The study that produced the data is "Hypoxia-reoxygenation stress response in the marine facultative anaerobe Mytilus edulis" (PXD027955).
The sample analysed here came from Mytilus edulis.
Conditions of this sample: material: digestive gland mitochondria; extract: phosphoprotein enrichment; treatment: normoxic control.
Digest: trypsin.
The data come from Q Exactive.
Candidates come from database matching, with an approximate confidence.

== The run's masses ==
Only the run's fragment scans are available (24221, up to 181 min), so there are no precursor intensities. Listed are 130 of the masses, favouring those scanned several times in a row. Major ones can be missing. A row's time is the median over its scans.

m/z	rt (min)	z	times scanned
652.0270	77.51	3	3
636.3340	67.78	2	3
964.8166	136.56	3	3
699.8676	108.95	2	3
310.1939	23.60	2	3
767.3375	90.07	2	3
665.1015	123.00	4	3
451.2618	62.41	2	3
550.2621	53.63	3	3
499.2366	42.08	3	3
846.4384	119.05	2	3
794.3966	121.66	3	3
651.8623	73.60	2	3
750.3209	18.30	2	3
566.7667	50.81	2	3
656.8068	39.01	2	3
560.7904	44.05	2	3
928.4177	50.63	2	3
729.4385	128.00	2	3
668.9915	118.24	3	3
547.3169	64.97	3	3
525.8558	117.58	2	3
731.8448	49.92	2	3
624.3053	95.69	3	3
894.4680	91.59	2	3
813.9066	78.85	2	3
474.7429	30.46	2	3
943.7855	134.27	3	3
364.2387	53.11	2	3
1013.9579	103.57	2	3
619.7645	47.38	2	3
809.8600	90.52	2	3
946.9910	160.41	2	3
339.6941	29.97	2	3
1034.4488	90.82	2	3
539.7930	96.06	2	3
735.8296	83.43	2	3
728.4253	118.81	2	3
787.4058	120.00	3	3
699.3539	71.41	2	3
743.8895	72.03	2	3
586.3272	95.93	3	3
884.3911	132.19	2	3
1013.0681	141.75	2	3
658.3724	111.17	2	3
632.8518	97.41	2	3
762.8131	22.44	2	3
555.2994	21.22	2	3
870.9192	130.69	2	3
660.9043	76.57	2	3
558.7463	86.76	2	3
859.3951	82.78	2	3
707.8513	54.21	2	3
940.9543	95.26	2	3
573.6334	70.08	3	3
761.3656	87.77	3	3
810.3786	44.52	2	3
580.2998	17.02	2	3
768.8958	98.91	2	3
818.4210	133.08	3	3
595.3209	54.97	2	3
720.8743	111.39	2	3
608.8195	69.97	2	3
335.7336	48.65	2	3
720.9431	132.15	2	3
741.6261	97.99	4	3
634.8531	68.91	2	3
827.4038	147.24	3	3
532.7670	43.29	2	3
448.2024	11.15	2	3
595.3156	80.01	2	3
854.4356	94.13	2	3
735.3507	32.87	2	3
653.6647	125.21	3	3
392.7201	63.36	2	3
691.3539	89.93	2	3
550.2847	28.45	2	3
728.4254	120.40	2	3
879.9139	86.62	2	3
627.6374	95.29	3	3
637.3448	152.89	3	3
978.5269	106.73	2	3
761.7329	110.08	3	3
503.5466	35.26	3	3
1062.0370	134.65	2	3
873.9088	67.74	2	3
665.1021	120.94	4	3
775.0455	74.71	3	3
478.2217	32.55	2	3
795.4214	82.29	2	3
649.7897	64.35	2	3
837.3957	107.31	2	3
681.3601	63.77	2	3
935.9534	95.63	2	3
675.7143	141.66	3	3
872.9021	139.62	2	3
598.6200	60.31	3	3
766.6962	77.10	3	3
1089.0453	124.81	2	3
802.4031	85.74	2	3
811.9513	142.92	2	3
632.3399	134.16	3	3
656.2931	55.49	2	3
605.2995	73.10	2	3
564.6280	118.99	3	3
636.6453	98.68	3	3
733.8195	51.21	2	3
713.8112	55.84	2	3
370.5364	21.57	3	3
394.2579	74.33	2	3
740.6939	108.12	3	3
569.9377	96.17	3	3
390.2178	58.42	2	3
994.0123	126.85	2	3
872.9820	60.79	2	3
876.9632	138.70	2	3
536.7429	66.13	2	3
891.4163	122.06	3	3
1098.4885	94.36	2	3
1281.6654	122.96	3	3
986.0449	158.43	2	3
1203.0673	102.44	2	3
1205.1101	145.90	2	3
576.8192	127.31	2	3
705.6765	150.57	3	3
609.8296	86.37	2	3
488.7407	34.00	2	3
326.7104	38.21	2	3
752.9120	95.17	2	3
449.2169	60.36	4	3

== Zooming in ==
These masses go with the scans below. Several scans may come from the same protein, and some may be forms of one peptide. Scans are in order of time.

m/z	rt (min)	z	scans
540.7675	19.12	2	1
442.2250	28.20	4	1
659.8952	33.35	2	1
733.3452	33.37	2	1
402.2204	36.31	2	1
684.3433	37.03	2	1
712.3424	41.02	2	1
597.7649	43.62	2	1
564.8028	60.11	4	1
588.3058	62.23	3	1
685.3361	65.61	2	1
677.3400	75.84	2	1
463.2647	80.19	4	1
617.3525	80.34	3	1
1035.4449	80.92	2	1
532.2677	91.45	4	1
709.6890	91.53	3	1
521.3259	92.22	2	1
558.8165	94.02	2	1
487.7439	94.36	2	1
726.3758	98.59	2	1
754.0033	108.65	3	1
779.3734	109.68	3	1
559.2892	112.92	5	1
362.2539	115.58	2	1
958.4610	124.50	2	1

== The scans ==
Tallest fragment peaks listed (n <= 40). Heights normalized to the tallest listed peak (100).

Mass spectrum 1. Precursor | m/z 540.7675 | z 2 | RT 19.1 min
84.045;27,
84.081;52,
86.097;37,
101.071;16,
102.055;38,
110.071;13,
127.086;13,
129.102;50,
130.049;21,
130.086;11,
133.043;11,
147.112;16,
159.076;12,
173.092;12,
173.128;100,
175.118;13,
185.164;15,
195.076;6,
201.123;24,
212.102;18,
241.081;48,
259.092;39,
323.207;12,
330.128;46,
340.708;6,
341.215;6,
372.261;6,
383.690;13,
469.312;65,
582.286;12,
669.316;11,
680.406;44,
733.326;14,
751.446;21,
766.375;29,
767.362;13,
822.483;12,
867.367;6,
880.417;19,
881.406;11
Peak identities: y1 147.112, y5 582.286, y6 669.316, y7 766.375, y7(2+) 383.690, y8 880.417, b2 201.123, y1-H2O 129.102, y1-NH3 130.086, a2 173.128, imm Q-NH3 84.045, imm K-NH3 84.081, imm Q 101.071
First choice: TVNPSGQYSK
Probability: 0.99
Competing matches: none

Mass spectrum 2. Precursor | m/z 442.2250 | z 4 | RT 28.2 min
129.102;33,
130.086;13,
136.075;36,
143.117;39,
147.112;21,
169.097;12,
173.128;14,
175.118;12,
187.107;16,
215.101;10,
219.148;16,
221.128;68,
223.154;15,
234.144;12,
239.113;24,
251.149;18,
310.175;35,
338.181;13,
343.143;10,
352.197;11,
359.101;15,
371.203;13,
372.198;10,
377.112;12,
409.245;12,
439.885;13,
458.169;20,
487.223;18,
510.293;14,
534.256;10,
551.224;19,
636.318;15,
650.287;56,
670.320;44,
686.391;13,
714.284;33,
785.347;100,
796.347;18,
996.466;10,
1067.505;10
Peak identities: y1 147.112, y2 234.144, y3 371.203, y5 636.318, y6 796.347, y8 996.466, y9 1067.505, y9(2+) 534.256, y11(3+) 439.885, y1-H2O 129.102, y1-NH3 130.086, a2 221.128, int VTH 338.181, int THL 352.197
First choice: TFVTHLATVC[Carbamidomethyl]HQHSK
Probability: 0.99
Competing matches: none

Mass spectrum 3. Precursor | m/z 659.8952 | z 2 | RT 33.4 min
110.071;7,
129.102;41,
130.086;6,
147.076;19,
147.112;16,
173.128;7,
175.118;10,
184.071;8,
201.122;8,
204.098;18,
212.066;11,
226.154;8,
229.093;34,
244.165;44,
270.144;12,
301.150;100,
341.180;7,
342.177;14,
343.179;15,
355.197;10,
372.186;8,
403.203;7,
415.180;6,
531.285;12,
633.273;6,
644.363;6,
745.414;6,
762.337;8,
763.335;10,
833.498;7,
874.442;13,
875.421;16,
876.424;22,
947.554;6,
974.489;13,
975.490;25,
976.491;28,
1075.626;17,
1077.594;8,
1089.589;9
Peak identities: y1 147.112, y2 244.165, y11 1077.594, b9 833.498, b11 1075.626, y1-H2O 129.102, y1-NH3 130.086, y2-H2O 226.154, y3-H2O 355.197, imm H 110.071
First choice: KLGAGHVGIIEPK
Probability: 0.90
Competing matches: none

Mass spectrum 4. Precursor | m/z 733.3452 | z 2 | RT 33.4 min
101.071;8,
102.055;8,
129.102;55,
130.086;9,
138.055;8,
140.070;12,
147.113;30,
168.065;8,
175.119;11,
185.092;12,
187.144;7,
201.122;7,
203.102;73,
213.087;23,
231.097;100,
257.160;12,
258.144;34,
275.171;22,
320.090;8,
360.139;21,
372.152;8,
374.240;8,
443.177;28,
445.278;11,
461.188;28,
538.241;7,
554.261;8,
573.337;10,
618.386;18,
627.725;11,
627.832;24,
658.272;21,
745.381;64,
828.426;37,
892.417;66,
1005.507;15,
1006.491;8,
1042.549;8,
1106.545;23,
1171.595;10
Peak identities: y1 147.113, y2 275.171, y3 374.240, y4 445.278, y5 573.337, y7 745.381, y8 892.417, y9 1005.507, y10 1106.545, b2 231.097, b3 360.139, b4 461.188, y1-H2O 129.102, y1-NH3 130.086, y2-H2O 257.160, y2-NH3 258.144, y8-CH4SO 828.426, y10-CH4SO 1042.549, y11-CH4SO 1171.595, b2-H2O 213.087, b4-H2O 443.177, a2 203.102, int M[Oxidation]GD 320.090, int GDQA 372.152, imm Q 101.071, imm E 102.055
First choice: TEETIM[Oxidation]GDQAVQK
Probability: 0.99
Competing matches: none

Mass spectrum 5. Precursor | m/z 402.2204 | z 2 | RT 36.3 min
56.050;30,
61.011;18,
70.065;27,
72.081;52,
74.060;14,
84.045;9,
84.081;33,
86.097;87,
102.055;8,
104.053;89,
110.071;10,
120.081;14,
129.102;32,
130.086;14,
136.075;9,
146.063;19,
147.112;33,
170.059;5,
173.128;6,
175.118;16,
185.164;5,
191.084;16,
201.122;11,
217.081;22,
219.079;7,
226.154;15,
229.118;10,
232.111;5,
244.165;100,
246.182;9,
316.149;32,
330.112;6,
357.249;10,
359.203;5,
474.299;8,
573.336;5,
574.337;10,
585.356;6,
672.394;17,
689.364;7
Peak identities: y1 147.112, y2 244.165, y3 357.249, y5 585.356, y6 672.394, b2 219.079, y1-H2O 129.102, y1-NH3 130.086, y2-H2O 226.154, b3-H2O 330.112, a2 191.084, int EV-CO 201.122, int SE 217.081, int EV 229.118, int SEV 316.149, imm P 70.065, imm V 72.081, imm E-H2O 84.045, imm K-NH3 84.081, imm L/I 86.097, imm E 102.055, imm M 104.053
First choice: MSEVIPK
Probability: 0.99
Competing matches: none

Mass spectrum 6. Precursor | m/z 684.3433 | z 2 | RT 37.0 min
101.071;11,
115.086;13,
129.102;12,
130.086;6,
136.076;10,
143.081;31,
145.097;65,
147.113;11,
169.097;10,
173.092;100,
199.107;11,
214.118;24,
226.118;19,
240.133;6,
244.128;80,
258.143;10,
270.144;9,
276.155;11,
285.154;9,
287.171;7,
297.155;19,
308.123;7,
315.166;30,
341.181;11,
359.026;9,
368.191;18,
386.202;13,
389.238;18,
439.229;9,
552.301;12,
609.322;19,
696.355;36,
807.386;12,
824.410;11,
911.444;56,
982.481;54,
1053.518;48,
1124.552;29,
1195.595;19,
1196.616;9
Peak identities: y1 147.113, y2 276.155, y3 389.238, y4 552.301, y5 609.322, y6 696.355, y7 824.410, y8 911.444, y9 982.481, y10 1053.518, y11 1124.552, y12 1195.595, b2 173.092, b3 244.128, b4 315.166, b5 386.202, y1-H2O 129.102, y1-NH3 130.086, y2-H2O 258.143, y7-NH3 807.386, b3-H2O 226.118, b4-H2O 297.155, b5-H2O 368.191, b6-H2O 439.229, a2 145.097, a4 287.171, int AA-CO 115.086, int AA 143.081, int AAA 214.118, int AAAA 285.154, int SGY 308.123, imm Q 101.071, imm Y 136.076
First choice: TAAAAASQSGYLEK
Probability: 0.99
Competing matches: none

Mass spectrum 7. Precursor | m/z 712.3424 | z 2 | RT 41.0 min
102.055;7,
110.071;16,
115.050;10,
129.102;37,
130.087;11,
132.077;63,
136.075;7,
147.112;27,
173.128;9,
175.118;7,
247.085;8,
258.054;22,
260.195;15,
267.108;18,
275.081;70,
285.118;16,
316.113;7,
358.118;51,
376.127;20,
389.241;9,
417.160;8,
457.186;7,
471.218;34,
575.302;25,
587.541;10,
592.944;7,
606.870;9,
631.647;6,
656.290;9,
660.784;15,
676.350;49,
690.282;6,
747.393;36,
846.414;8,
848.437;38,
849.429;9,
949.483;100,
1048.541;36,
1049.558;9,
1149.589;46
Peak identities: y1 147.112, y2 260.195, y3 389.241, y5 575.302, y6 676.350, y7 747.393, y8 848.437, y9 949.483, y10 1048.541, y11 1149.589, b2 275.081, b3 376.127, y1-H2O 129.102, y1-NH3 130.087, b2-NH3 258.054, b3-H2O 358.118, b4-H2O 457.186, a2 247.085, int GEE 316.113, int TGEE 417.160, imm E 102.055
First choice: NC[Carbamidomethyl]TVTTATGEEIK
Probability: 0.99
Competing matches: none

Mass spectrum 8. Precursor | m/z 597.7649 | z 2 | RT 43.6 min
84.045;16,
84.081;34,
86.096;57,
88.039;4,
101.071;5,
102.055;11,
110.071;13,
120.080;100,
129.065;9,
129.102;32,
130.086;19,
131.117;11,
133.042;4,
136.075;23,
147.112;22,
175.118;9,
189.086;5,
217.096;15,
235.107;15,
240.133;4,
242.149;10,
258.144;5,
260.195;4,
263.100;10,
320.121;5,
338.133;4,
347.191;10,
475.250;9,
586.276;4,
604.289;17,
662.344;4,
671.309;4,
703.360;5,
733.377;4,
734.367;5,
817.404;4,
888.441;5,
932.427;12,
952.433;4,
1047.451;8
Peak identities: y1 147.112, y3 347.191, y4 475.250, y5 604.289, y6 703.360, y7 817.404, y8 932.427, y9 1047.451, b2 263.100, y1-H2O 129.102, y1-NH3 130.086, y2-H2O 258.144, y5-H2O 586.276, a2 235.107, imm E-H2O 84.045, imm K-NH3 84.081, imm D 88.039, imm Q 101.071, imm E 102.055, imm F 120.080
First choice: FDN[Deamidated]NVEQAEK
Probability: 0.95
Competing matches: FDNN[Deamidated]VEQAEK [0.05]

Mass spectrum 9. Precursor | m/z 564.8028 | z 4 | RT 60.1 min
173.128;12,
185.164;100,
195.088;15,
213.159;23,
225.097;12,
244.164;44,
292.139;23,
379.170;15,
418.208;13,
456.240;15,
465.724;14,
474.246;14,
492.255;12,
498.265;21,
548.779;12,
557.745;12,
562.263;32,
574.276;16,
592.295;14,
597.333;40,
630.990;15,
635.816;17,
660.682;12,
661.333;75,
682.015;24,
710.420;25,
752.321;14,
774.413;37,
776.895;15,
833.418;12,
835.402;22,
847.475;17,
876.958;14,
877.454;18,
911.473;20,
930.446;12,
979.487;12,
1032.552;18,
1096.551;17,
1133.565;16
Peak identities: y2 244.164, y5 562.263, y6 661.333, y7 774.413, y8 911.473, y8(2+) 456.240, y10 1096.551, y10(2+) 548.779, y14(2+) 776.895, y16(2+) 876.958, y19(3+) 682.015, b2 213.159, y5-CH4SO 498.265, y6-CH4SO 597.333, y7-CH4SO 710.420, y8-CH4SO 847.475, y10-CH4SO 1032.552, a2 185.164, int GH 195.088, int HS 225.097, int PGH 292.139, int PGHS 379.170, int PGHSL 492.255, y16(2+) iso1 877.454
First choice: VIPGHSLSQQLGQHIVGM[Oxidation]NPK
Probability: 0.90
Competing matches: none

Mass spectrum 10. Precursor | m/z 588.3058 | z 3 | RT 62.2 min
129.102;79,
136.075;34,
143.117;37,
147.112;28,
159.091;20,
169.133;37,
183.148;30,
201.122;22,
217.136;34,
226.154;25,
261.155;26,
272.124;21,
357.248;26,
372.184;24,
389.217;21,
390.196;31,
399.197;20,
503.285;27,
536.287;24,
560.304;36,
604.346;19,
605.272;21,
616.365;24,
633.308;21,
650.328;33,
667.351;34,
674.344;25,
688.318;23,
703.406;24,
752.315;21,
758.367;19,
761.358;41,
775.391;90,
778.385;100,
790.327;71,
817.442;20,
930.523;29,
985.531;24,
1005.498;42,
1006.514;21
Peak identities: y1 147.112, y2 261.155, y3 390.196, y4 503.285, y5 560.304, y6 674.344, y7 775.391, y9 985.531, b2 226.154, b3 389.217, b4 536.287, b5 650.328, b6 778.385, y1-H2O 129.102, y3-H2O 372.184, y7-NH3 758.367, b6-NH3 761.358, imm Y 136.075
First choice: KPYFNQPITNGLENK
Probability: 0.99
Competing matches: none

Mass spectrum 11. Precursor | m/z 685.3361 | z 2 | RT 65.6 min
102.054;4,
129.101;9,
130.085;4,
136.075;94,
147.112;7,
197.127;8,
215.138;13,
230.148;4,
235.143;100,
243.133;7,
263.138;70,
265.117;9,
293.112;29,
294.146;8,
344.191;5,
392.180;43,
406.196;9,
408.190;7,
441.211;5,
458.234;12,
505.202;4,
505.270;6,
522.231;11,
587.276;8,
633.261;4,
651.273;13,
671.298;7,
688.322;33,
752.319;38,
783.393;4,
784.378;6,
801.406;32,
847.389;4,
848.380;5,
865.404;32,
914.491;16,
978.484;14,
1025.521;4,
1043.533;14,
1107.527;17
Peak identities: y1 147.112, y2 294.146, y3 408.190, y4 522.231, y5 651.273, y6 752.319, y7 865.404, y8 978.484, y9 1107.527, b2 263.138, b3 392.180, y1-H2O 129.101, y1-NH3 130.085, y2-CH4SO 230.148, y3-CH4SO 344.191, y4-CH4SO 458.234, y4-NH3 505.202, y5-CH4SO 587.276, y5-H2O 633.261, y6-CH4SO 688.322, y7-CH4SO 801.406, y7-H2O 847.389, y7-NH3 848.380, y8-CH4SO 914.491, y9-CH4SO 1043.533, a2 235.143, int LT-H2O 197.127, int LT 215.138, int EI 243.133, int YE-CO 265.117, int YE 293.112, int YEI 406.196, imm E 102.054, imm Y 136.075
First choice: VYEILTENNM[Oxidation]K
Probability: 0.99
Competing matches: none

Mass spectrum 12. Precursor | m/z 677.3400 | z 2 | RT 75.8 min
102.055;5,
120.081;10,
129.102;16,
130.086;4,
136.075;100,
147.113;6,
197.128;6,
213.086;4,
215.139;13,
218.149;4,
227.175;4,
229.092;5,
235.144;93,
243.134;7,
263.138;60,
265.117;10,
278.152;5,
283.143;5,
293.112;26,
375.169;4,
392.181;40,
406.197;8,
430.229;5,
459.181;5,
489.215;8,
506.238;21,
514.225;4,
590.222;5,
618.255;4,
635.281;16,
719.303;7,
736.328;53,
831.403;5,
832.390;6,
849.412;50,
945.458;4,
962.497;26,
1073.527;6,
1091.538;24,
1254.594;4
Compared with scan 11, the neutral mass is about 15.99 Da lighter. Shared peaks include that scan's b2, b3 and y1. Moved by the same mass: that scan's y2 to 278.152, y4 to 506.238, y5 to 635.281, y6 to 736.328, y7 to 849.412.
Peak identities: y1 147.113, y2 278.152, y4 506.238, y5 635.281, y6 736.328, y7 849.412, y9 1091.538, y10 1254.594, b2 263.138, b3 392.181, y1-H2O 129.102, y1-NH3 130.086, y3-NH3 375.169, y4-NH3 489.215, y5-NH3 618.255, y6-NH3 719.303, y7-H2O 831.403, y7-NH3 832.390, y9-H2O 1073.527, b8-NH3 945.458, a2 235.144, int LT-H2O 197.128, int LT 215.139, int IL 227.175, int NN 229.092, int EI 243.134, int YE-CO 265.117, int YE 293.112, int YEI 406.197, int TENN 459.181, imm E 102.055, imm Y 136.075
First choice: VYEILTENNMK
Probability: 0.99
Competing matches: none

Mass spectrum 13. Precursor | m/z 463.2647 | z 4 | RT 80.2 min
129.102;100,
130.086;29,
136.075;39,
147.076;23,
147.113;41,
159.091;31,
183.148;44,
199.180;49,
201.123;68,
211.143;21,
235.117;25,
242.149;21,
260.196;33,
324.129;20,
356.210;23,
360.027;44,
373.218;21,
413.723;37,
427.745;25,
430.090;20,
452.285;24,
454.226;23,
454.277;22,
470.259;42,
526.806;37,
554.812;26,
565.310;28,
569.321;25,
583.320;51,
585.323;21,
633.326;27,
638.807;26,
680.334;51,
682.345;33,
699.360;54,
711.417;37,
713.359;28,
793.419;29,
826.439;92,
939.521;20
Peak identities: y1 147.113, y2 260.196, y4 454.277, y5 583.320, y6 711.417, y6(2+) 356.210, y7 826.439, y7(2+) 413.723, y8 939.521, y8(2+) 470.259, y9(2+) 526.806, b5 585.323, b6 699.360, y1-H2O 129.102, y1-NH3 130.086, y5-H2O 565.310, b4-H2O 452.285, b6-NH3 682.345, a2 201.123, int EGH 324.129
First choice: DLKLDNVLLDKEGHIK
Probability: 0.99
Competing matches: none

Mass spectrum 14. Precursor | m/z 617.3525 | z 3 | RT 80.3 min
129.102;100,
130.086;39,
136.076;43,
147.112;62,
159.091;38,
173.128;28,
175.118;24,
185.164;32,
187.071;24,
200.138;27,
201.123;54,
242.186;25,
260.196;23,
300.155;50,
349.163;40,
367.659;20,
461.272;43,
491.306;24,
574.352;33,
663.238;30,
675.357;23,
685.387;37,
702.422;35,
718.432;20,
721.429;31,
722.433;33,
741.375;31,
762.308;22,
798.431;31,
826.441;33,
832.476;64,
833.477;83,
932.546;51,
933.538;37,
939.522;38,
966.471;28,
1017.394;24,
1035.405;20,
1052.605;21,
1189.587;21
The same neutral mass as scan 13, at another charge and at about the same time. Recurring here: that scan's y1, y2, y7 and y8.
Peak identities: y1 147.112, y2 260.196, y7 826.441, y8 939.522, y9 1052.605, b7 798.431, y1-H2O 129.102, y1-NH3 130.086, y2-H2O 242.186, a2 201.123
First choice: DLKLDNVLLDKEGHIK
Probability: 0.90
Competing matches: none

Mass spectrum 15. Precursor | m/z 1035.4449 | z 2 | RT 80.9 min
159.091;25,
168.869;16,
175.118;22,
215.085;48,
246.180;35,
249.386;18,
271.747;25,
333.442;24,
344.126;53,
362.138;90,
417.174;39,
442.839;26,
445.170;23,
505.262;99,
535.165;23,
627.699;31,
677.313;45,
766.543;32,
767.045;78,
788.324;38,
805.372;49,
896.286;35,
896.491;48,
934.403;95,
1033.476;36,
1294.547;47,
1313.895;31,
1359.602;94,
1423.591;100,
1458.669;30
Peak identities: none made
First choice: none found

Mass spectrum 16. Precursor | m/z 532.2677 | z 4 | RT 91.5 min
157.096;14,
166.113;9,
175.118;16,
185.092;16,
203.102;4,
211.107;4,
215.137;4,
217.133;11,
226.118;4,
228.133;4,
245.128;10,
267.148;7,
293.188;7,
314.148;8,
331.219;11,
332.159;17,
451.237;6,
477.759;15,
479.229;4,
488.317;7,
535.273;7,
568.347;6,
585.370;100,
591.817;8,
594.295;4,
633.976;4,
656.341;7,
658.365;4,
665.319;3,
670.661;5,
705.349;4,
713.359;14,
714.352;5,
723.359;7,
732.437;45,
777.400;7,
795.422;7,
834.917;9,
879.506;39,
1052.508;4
Peak identities: y1 175.118, y2 331.219, y2(2+) 166.113, y7(2+) 477.759, y8(2+) 535.273, y9(2+) 591.817, y10(2+) 656.341, y11(2+) 713.359, y12(2+) 777.400, y13(2+) 834.917, b2 228.133, y5-NH3 723.359, y8-NH3 1052.508, b2-NH3 211.107
First choice: VQTEDKNEIDTLFFDRR
Probability: 0.99
Competing matches: none
Likely interfering peptide: SPFFPTIVR (2+), giving b2 185.092, b3 332.159, b4 479.229, y4 488.317, y5 585.370, y6 732.437, y7 879.506

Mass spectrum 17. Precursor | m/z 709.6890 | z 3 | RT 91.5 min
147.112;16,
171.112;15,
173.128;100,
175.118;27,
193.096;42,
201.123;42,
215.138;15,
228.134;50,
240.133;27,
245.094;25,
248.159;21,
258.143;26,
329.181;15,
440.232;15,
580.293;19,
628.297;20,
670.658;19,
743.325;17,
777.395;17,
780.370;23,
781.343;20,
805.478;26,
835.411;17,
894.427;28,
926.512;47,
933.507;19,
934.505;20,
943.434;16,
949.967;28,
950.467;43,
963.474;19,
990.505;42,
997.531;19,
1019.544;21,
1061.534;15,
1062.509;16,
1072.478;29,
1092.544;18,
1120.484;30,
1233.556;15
Peak identities: y1 175.118, y15(2+) 949.967, b2 228.134, b3 329.181, b11-H2O(2+) 628.297, y15(2+) iso1 950.467
First choice: VQTEDKNEIDTLFFDRR picked at isotope +1
Probability: 0.60
Competing matches: VQTEDKN[Deamidated]EIDTLFFDRR [0.05]

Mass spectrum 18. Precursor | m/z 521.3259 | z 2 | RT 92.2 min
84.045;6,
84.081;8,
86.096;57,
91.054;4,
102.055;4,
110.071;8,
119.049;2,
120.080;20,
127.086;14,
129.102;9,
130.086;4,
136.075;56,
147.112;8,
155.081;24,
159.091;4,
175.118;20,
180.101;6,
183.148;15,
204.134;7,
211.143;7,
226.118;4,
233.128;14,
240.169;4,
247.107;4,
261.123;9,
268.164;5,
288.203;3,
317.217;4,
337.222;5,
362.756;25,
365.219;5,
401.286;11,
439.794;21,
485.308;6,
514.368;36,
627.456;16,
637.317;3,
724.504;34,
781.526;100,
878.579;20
Peak identities: y1 175.118, y2 288.203, y3 401.286, y4 514.368, y5 627.456, y6 724.504, y6(2+) 362.756, y7 781.526, y8 878.579, y8(2+) 439.794, b2 261.123, a2 233.128, int PG-CO 127.086, int PG 155.081, int PI-CO 183.148, int PI 211.143, int GPI 268.164, int PGPI 365.219, imm L/I 86.096, imm Y 136.075
First choice: YPGPILLIR
Probability: 0.99
Competing matches: none

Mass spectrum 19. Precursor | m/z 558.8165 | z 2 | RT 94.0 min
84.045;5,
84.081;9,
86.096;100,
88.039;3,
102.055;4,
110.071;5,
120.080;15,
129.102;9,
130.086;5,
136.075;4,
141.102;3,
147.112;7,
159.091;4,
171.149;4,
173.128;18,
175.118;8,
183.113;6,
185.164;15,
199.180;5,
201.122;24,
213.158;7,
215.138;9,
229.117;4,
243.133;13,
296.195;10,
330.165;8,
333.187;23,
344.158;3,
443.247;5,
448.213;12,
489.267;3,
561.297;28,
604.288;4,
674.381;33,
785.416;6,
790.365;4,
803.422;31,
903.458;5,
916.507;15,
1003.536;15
Peak identities: y1 175.118, y3 333.187, y4 448.213, y5 561.297, y6 674.381, y7 803.422, y8 916.507, y9 1003.536, b2 201.122, b4 443.247, y7-H2O 785.416, b2-H2O 183.113, b3-H2O 296.195, a2 173.128, int LE-CO 215.138, int ID 229.117, int LE 243.133, int SLE 330.165, imm E-H2O 84.045, imm L/I 86.096, imm D 88.039, imm E 102.055
First choice: LSLEIIDASR
Probability: 0.99
Competing matches: none

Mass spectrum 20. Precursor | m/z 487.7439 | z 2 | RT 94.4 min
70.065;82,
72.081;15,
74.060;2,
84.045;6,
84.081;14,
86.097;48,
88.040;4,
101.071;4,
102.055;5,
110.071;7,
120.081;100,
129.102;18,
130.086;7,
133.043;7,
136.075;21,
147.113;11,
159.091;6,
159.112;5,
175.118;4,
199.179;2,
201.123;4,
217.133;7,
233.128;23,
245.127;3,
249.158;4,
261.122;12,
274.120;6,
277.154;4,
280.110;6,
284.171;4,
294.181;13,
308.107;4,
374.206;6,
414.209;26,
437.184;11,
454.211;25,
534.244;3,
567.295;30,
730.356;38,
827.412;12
Peak identities: y1 147.113, y2 294.181, y3 454.211, y4 567.295, y5 730.356, y6 827.412, y6(2+) 414.209, b2 245.127, y1-H2O 129.102, y1-NH3 130.086, y2-NH3 277.154, y3-NH3 437.184, a2 217.133, int PY-CO 233.128, int PY 261.122, int LC[Carbamidomethyl] 274.120, int C[Carbamidomethyl]F-CO 280.110, int C[Carbamidomethyl]F 308.107, int PYL 374.206, imm P 70.065, imm K-NH3 84.081, imm L/I 86.097, imm F 120.081, imm C(cam) 133.043, imm Y 136.075
First choice: FPYLC[Carbamidomethyl]FK
Probability: 0.99
Competing matches: none

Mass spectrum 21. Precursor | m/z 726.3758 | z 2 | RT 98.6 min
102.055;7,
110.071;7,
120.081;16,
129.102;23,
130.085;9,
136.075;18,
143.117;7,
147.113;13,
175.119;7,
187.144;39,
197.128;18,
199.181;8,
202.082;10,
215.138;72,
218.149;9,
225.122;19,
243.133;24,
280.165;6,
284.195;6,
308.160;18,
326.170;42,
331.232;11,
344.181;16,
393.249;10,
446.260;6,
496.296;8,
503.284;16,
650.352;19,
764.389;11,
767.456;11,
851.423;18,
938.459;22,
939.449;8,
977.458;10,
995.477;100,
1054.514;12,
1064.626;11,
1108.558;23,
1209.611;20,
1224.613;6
Peak identities: y1 147.113, y2 218.149, y3 331.232, y4 446.260, y5 503.284, y6 650.352, y7 764.389, y8 851.423, y9 938.459, y10 995.477, y11 1108.558, y12 1209.611, b2 243.133, b3 344.181, y1-H2O 129.102, y1-NH3 130.085, y10-H2O 977.458, b2-H2O 225.122, b3-H2O 326.170, a1 102.055, a2 215.138, int SN 202.082, imm F 120.081
First choice: ELTLGSSNFGDLAK
Probability: 0.99
Competing matches: none

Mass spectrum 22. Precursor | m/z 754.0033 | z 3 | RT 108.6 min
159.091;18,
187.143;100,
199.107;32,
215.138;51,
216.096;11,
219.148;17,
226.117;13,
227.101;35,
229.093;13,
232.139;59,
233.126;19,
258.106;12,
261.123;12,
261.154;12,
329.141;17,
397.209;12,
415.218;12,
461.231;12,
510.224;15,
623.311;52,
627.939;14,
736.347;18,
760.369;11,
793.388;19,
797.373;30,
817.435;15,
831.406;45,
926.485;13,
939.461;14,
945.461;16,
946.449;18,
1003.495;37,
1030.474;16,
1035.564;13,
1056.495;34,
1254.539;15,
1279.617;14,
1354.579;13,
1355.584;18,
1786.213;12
Peak identities: y2 232.139, y4 510.224, y5 623.311, y6 760.369, y7 831.406, y11 1354.579, b2 215.138, a2 187.143, int PE-CO 199.107, int NT 216.096, int PE 227.101, int YP-CO 233.126, int YP 261.123, imm W 159.091, y11 iso1 1355.584
First choice: TIYPEWNTC[Carbamidomethyl]FDAHLYDGR picked at isotope +2
Probability: 0.75
Competing matches: TIYPEWN[Deamidated]TC[Carbamidomethyl]FDAHLYDGR picked at isotope +1 [0.15]

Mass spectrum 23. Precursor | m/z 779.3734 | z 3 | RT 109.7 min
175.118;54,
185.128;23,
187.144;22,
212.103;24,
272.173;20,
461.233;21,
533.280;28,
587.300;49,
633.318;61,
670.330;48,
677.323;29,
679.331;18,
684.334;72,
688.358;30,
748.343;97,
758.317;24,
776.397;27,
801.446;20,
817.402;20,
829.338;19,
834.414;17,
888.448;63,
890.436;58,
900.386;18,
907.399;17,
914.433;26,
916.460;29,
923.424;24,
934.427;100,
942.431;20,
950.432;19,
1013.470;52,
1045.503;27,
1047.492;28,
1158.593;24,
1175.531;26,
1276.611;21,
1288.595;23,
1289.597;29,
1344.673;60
Peak identities: y4 461.233, y6 633.318, y7 748.343, y8 934.427, b2 185.128, b8 942.431, b9 1013.470, b11 1288.595, a8 914.433, b11 iso1 1289.597
First choice: IAVDDQHYAFQIWDTAGQEK picked at isotope +1
Probability: 0.90
Competing matches: none

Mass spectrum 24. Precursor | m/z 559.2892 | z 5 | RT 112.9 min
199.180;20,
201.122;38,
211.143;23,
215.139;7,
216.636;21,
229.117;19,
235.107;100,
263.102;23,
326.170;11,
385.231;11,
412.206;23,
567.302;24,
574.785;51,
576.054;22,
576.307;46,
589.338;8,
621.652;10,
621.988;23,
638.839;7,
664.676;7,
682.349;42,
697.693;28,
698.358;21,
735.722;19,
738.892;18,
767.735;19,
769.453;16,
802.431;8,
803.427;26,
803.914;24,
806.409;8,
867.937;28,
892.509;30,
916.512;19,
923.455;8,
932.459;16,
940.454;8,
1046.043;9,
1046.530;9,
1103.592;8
Peak identities: y3(2+) 216.636, y6(2+) 412.206, y9(2+) 574.785, y10(2+) 638.839, y11(2+) 682.349, y12(2+) 738.892, y13(2+) 803.427, y14(2+) 867.937, y15(3+) 621.652, y16(3+) 664.676, y17(2+) 1046.043, y17(3+) 697.693, y19(3+) 767.735, b2 263.102, y15-NH3(2+) 923.455, a2 235.107, int LS 201.122, int PI 211.143, int ID 229.117, int IDP 326.170, y15(3+) iso1 621.988
First choice: DFIDPIVEKEELSKPLDEFDTRR picked at isotope +1
Probability: 0.99
Competing matches: none

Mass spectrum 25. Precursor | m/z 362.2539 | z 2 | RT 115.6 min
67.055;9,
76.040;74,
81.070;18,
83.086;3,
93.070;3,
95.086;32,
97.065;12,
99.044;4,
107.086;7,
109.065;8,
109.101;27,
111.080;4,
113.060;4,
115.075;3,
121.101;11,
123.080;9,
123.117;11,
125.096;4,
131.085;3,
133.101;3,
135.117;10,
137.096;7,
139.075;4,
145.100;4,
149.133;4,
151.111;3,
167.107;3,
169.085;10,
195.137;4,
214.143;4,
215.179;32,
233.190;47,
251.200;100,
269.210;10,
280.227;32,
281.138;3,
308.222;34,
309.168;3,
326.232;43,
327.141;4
Peak identities: none made
First choice: no reliable match

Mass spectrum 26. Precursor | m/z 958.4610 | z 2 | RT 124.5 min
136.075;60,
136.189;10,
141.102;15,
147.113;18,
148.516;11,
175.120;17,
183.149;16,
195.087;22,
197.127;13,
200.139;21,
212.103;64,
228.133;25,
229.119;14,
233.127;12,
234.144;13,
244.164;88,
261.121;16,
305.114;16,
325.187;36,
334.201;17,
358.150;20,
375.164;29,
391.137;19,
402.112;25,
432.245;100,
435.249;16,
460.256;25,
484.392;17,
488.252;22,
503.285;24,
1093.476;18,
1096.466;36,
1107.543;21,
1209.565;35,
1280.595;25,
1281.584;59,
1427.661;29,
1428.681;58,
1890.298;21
Peak identities: y1 147.113, y2 234.144, y4 432.245, y5 503.285, y10 1096.466, y11 1209.565, y12 1280.595, y13 1427.661, b2 261.121, b3 375.164, b4 488.252, b11-NH3 1281.584, a2 233.127, a4 460.256, int NI-CO 200.139, int PN 212.103, int NI 228.133, int PNI 325.187, imm Y 136.075
First choice: YPNIFAIGDC[Carbamidomethyl]FNAPTSK picked at isotope +1
Probability: 0.99
Competing matches: none

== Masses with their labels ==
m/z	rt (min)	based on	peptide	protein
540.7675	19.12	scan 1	TVNPSGQYSK	Tetraspanin (A0A8S3QE96)
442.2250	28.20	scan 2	TFVTHLATVC[Carbamidomethyl]HQHSK	Elongation factor Ts, mitochondrial (A0A8S3U5U0)
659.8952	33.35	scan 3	KLGAGHVGIIEPK	SQOR (A0A8S3T3V0)
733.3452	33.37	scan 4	TEETIM[Oxidation]GDQAVQK	RP-S7 (A0A8S3QBM3)
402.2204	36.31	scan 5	MSEVIPK	a variant or close relative of SQOR (A0A8S3T3V0)
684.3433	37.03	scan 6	TAAAAASQSGYLEK	SQOR (A0A8S3T3V0)
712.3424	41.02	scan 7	NC[Carbamidomethyl]TVTTATGEEIK	SQOR (A0A8S3T3V0)
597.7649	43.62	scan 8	FDN[Deamidated]NVEQAEK (site uncertain)	Elongation factor Ts, mitochondrial (A0A8S3U5U0)
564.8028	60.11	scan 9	VIPGHSLSQQLGQHIVGM[Oxidation]NPK	Elongation factor Ts, mitochondrial (A0A8S3U5U0)
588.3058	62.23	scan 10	KPYFNQPITNGLENK	Elongation factor Ts, mitochondrial (A0A8S3U5U0)
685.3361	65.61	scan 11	VYEILTENNM[Oxidation]K	Elongation factor Ts, mitochondrial (A0A8S3U5U0)
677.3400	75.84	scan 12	VYEILTENNMK	Elongation factor Ts, mitochondrial (A0A8S3U5U0)
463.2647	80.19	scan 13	DLKLDNVLLDKEGHIK	Protein kinase C (A0A8S3SD67)
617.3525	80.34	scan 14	DLKLDNVLLDKEGHIK	Protein kinase C (A0A8S3SD67)
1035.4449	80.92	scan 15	no label	-
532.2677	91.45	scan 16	VQTEDKNEIDTLFFDRR	Protein ABHD16A,Protein ABHD16B (A0A8S3RP73)
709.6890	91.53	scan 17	VQTEDKNEIDTLFFDRR picked at isotope +1 (uncertain)	Protein ABHD16A,Protein ABHD16B (A0A8S3RP73), if the peptide is right
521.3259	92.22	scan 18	YPGPILLIR	Protein ABHD16A,Protein ABHD16B (A0A8S3RP73)
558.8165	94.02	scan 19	LSLEIIDASR	RP-S7 (A0A8S3QBM3)
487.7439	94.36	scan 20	FPYLC[Carbamidomethyl]FK	Elongation factor Ts, mitochondrial (A0A8S3U5U0)
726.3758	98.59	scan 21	ELTLGSSNFGDLAK	Tetraspanin (A0A8S3QE96)
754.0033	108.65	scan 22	TIYPEWNTC[Carbamidomethyl]FDAHLYDGR picked at isotope +2 (uncertain)	Protein kinase C (A0A8S3SD67)
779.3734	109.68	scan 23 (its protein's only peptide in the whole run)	IAVDDQHYAFQIWDTAGQEK picked at isotope +1	RAB22 (A0A8S3RJ27) (rests on one peptide)
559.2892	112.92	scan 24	DFIDPIVEKEELSKPLDEFDTRR picked at isotope +1	RP-S7 (A0A8S3QBM3)
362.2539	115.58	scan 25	no label	-
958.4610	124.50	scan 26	YPNIFAIGDC[Carbamidomethyl]FNAPTSK picked at isotope +1	SQOR (A0A8S3T3V0)

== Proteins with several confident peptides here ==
- Scans 1 and 21: 2 peptides of Tetraspanin (MEDL_9921, A0A8S3QE96). These scans cover residues 49-62 and 217-226 of its 273 residues.
- Scans 2, 8, 9, 10, 11, 12 and 20: 6 peptides of Elongation factor Ts, mitochondrial (MEDL_53439, A0A8S3U5U0). These scans cover residues 49-55, 609-623, 662-671, 727-741, 836-856 and 935-945 of its 972 residues.
- Scans 3, 5, 6, 7 and 26: 5 peptides of SQOR (MEDL_41489, A0A8S3T3V0) or of its close relatives.
- Scans 4, 19 and 24: 3 peptides of RP-S7 (MEDL_6582, A0A8S3QBM3). These scans cover residues 37-59, 68-80 and 192-201 of its 230 residues.
- Scans 13, 14 and 22: 2 peptides of Protein kinase C (MEDL_32027, A0A8S3SD67). These scans cover residues 55-72 and 510-525 of its 713 residues.
- Scans 16 and 18: 2 peptides of Protein ABHD16A,Protein ABHD16B (MEDL_22291, A0A8S3RP73). These scans cover residues 17-33 and 180-188 of its 319 residues. Scan 17 may belong here too.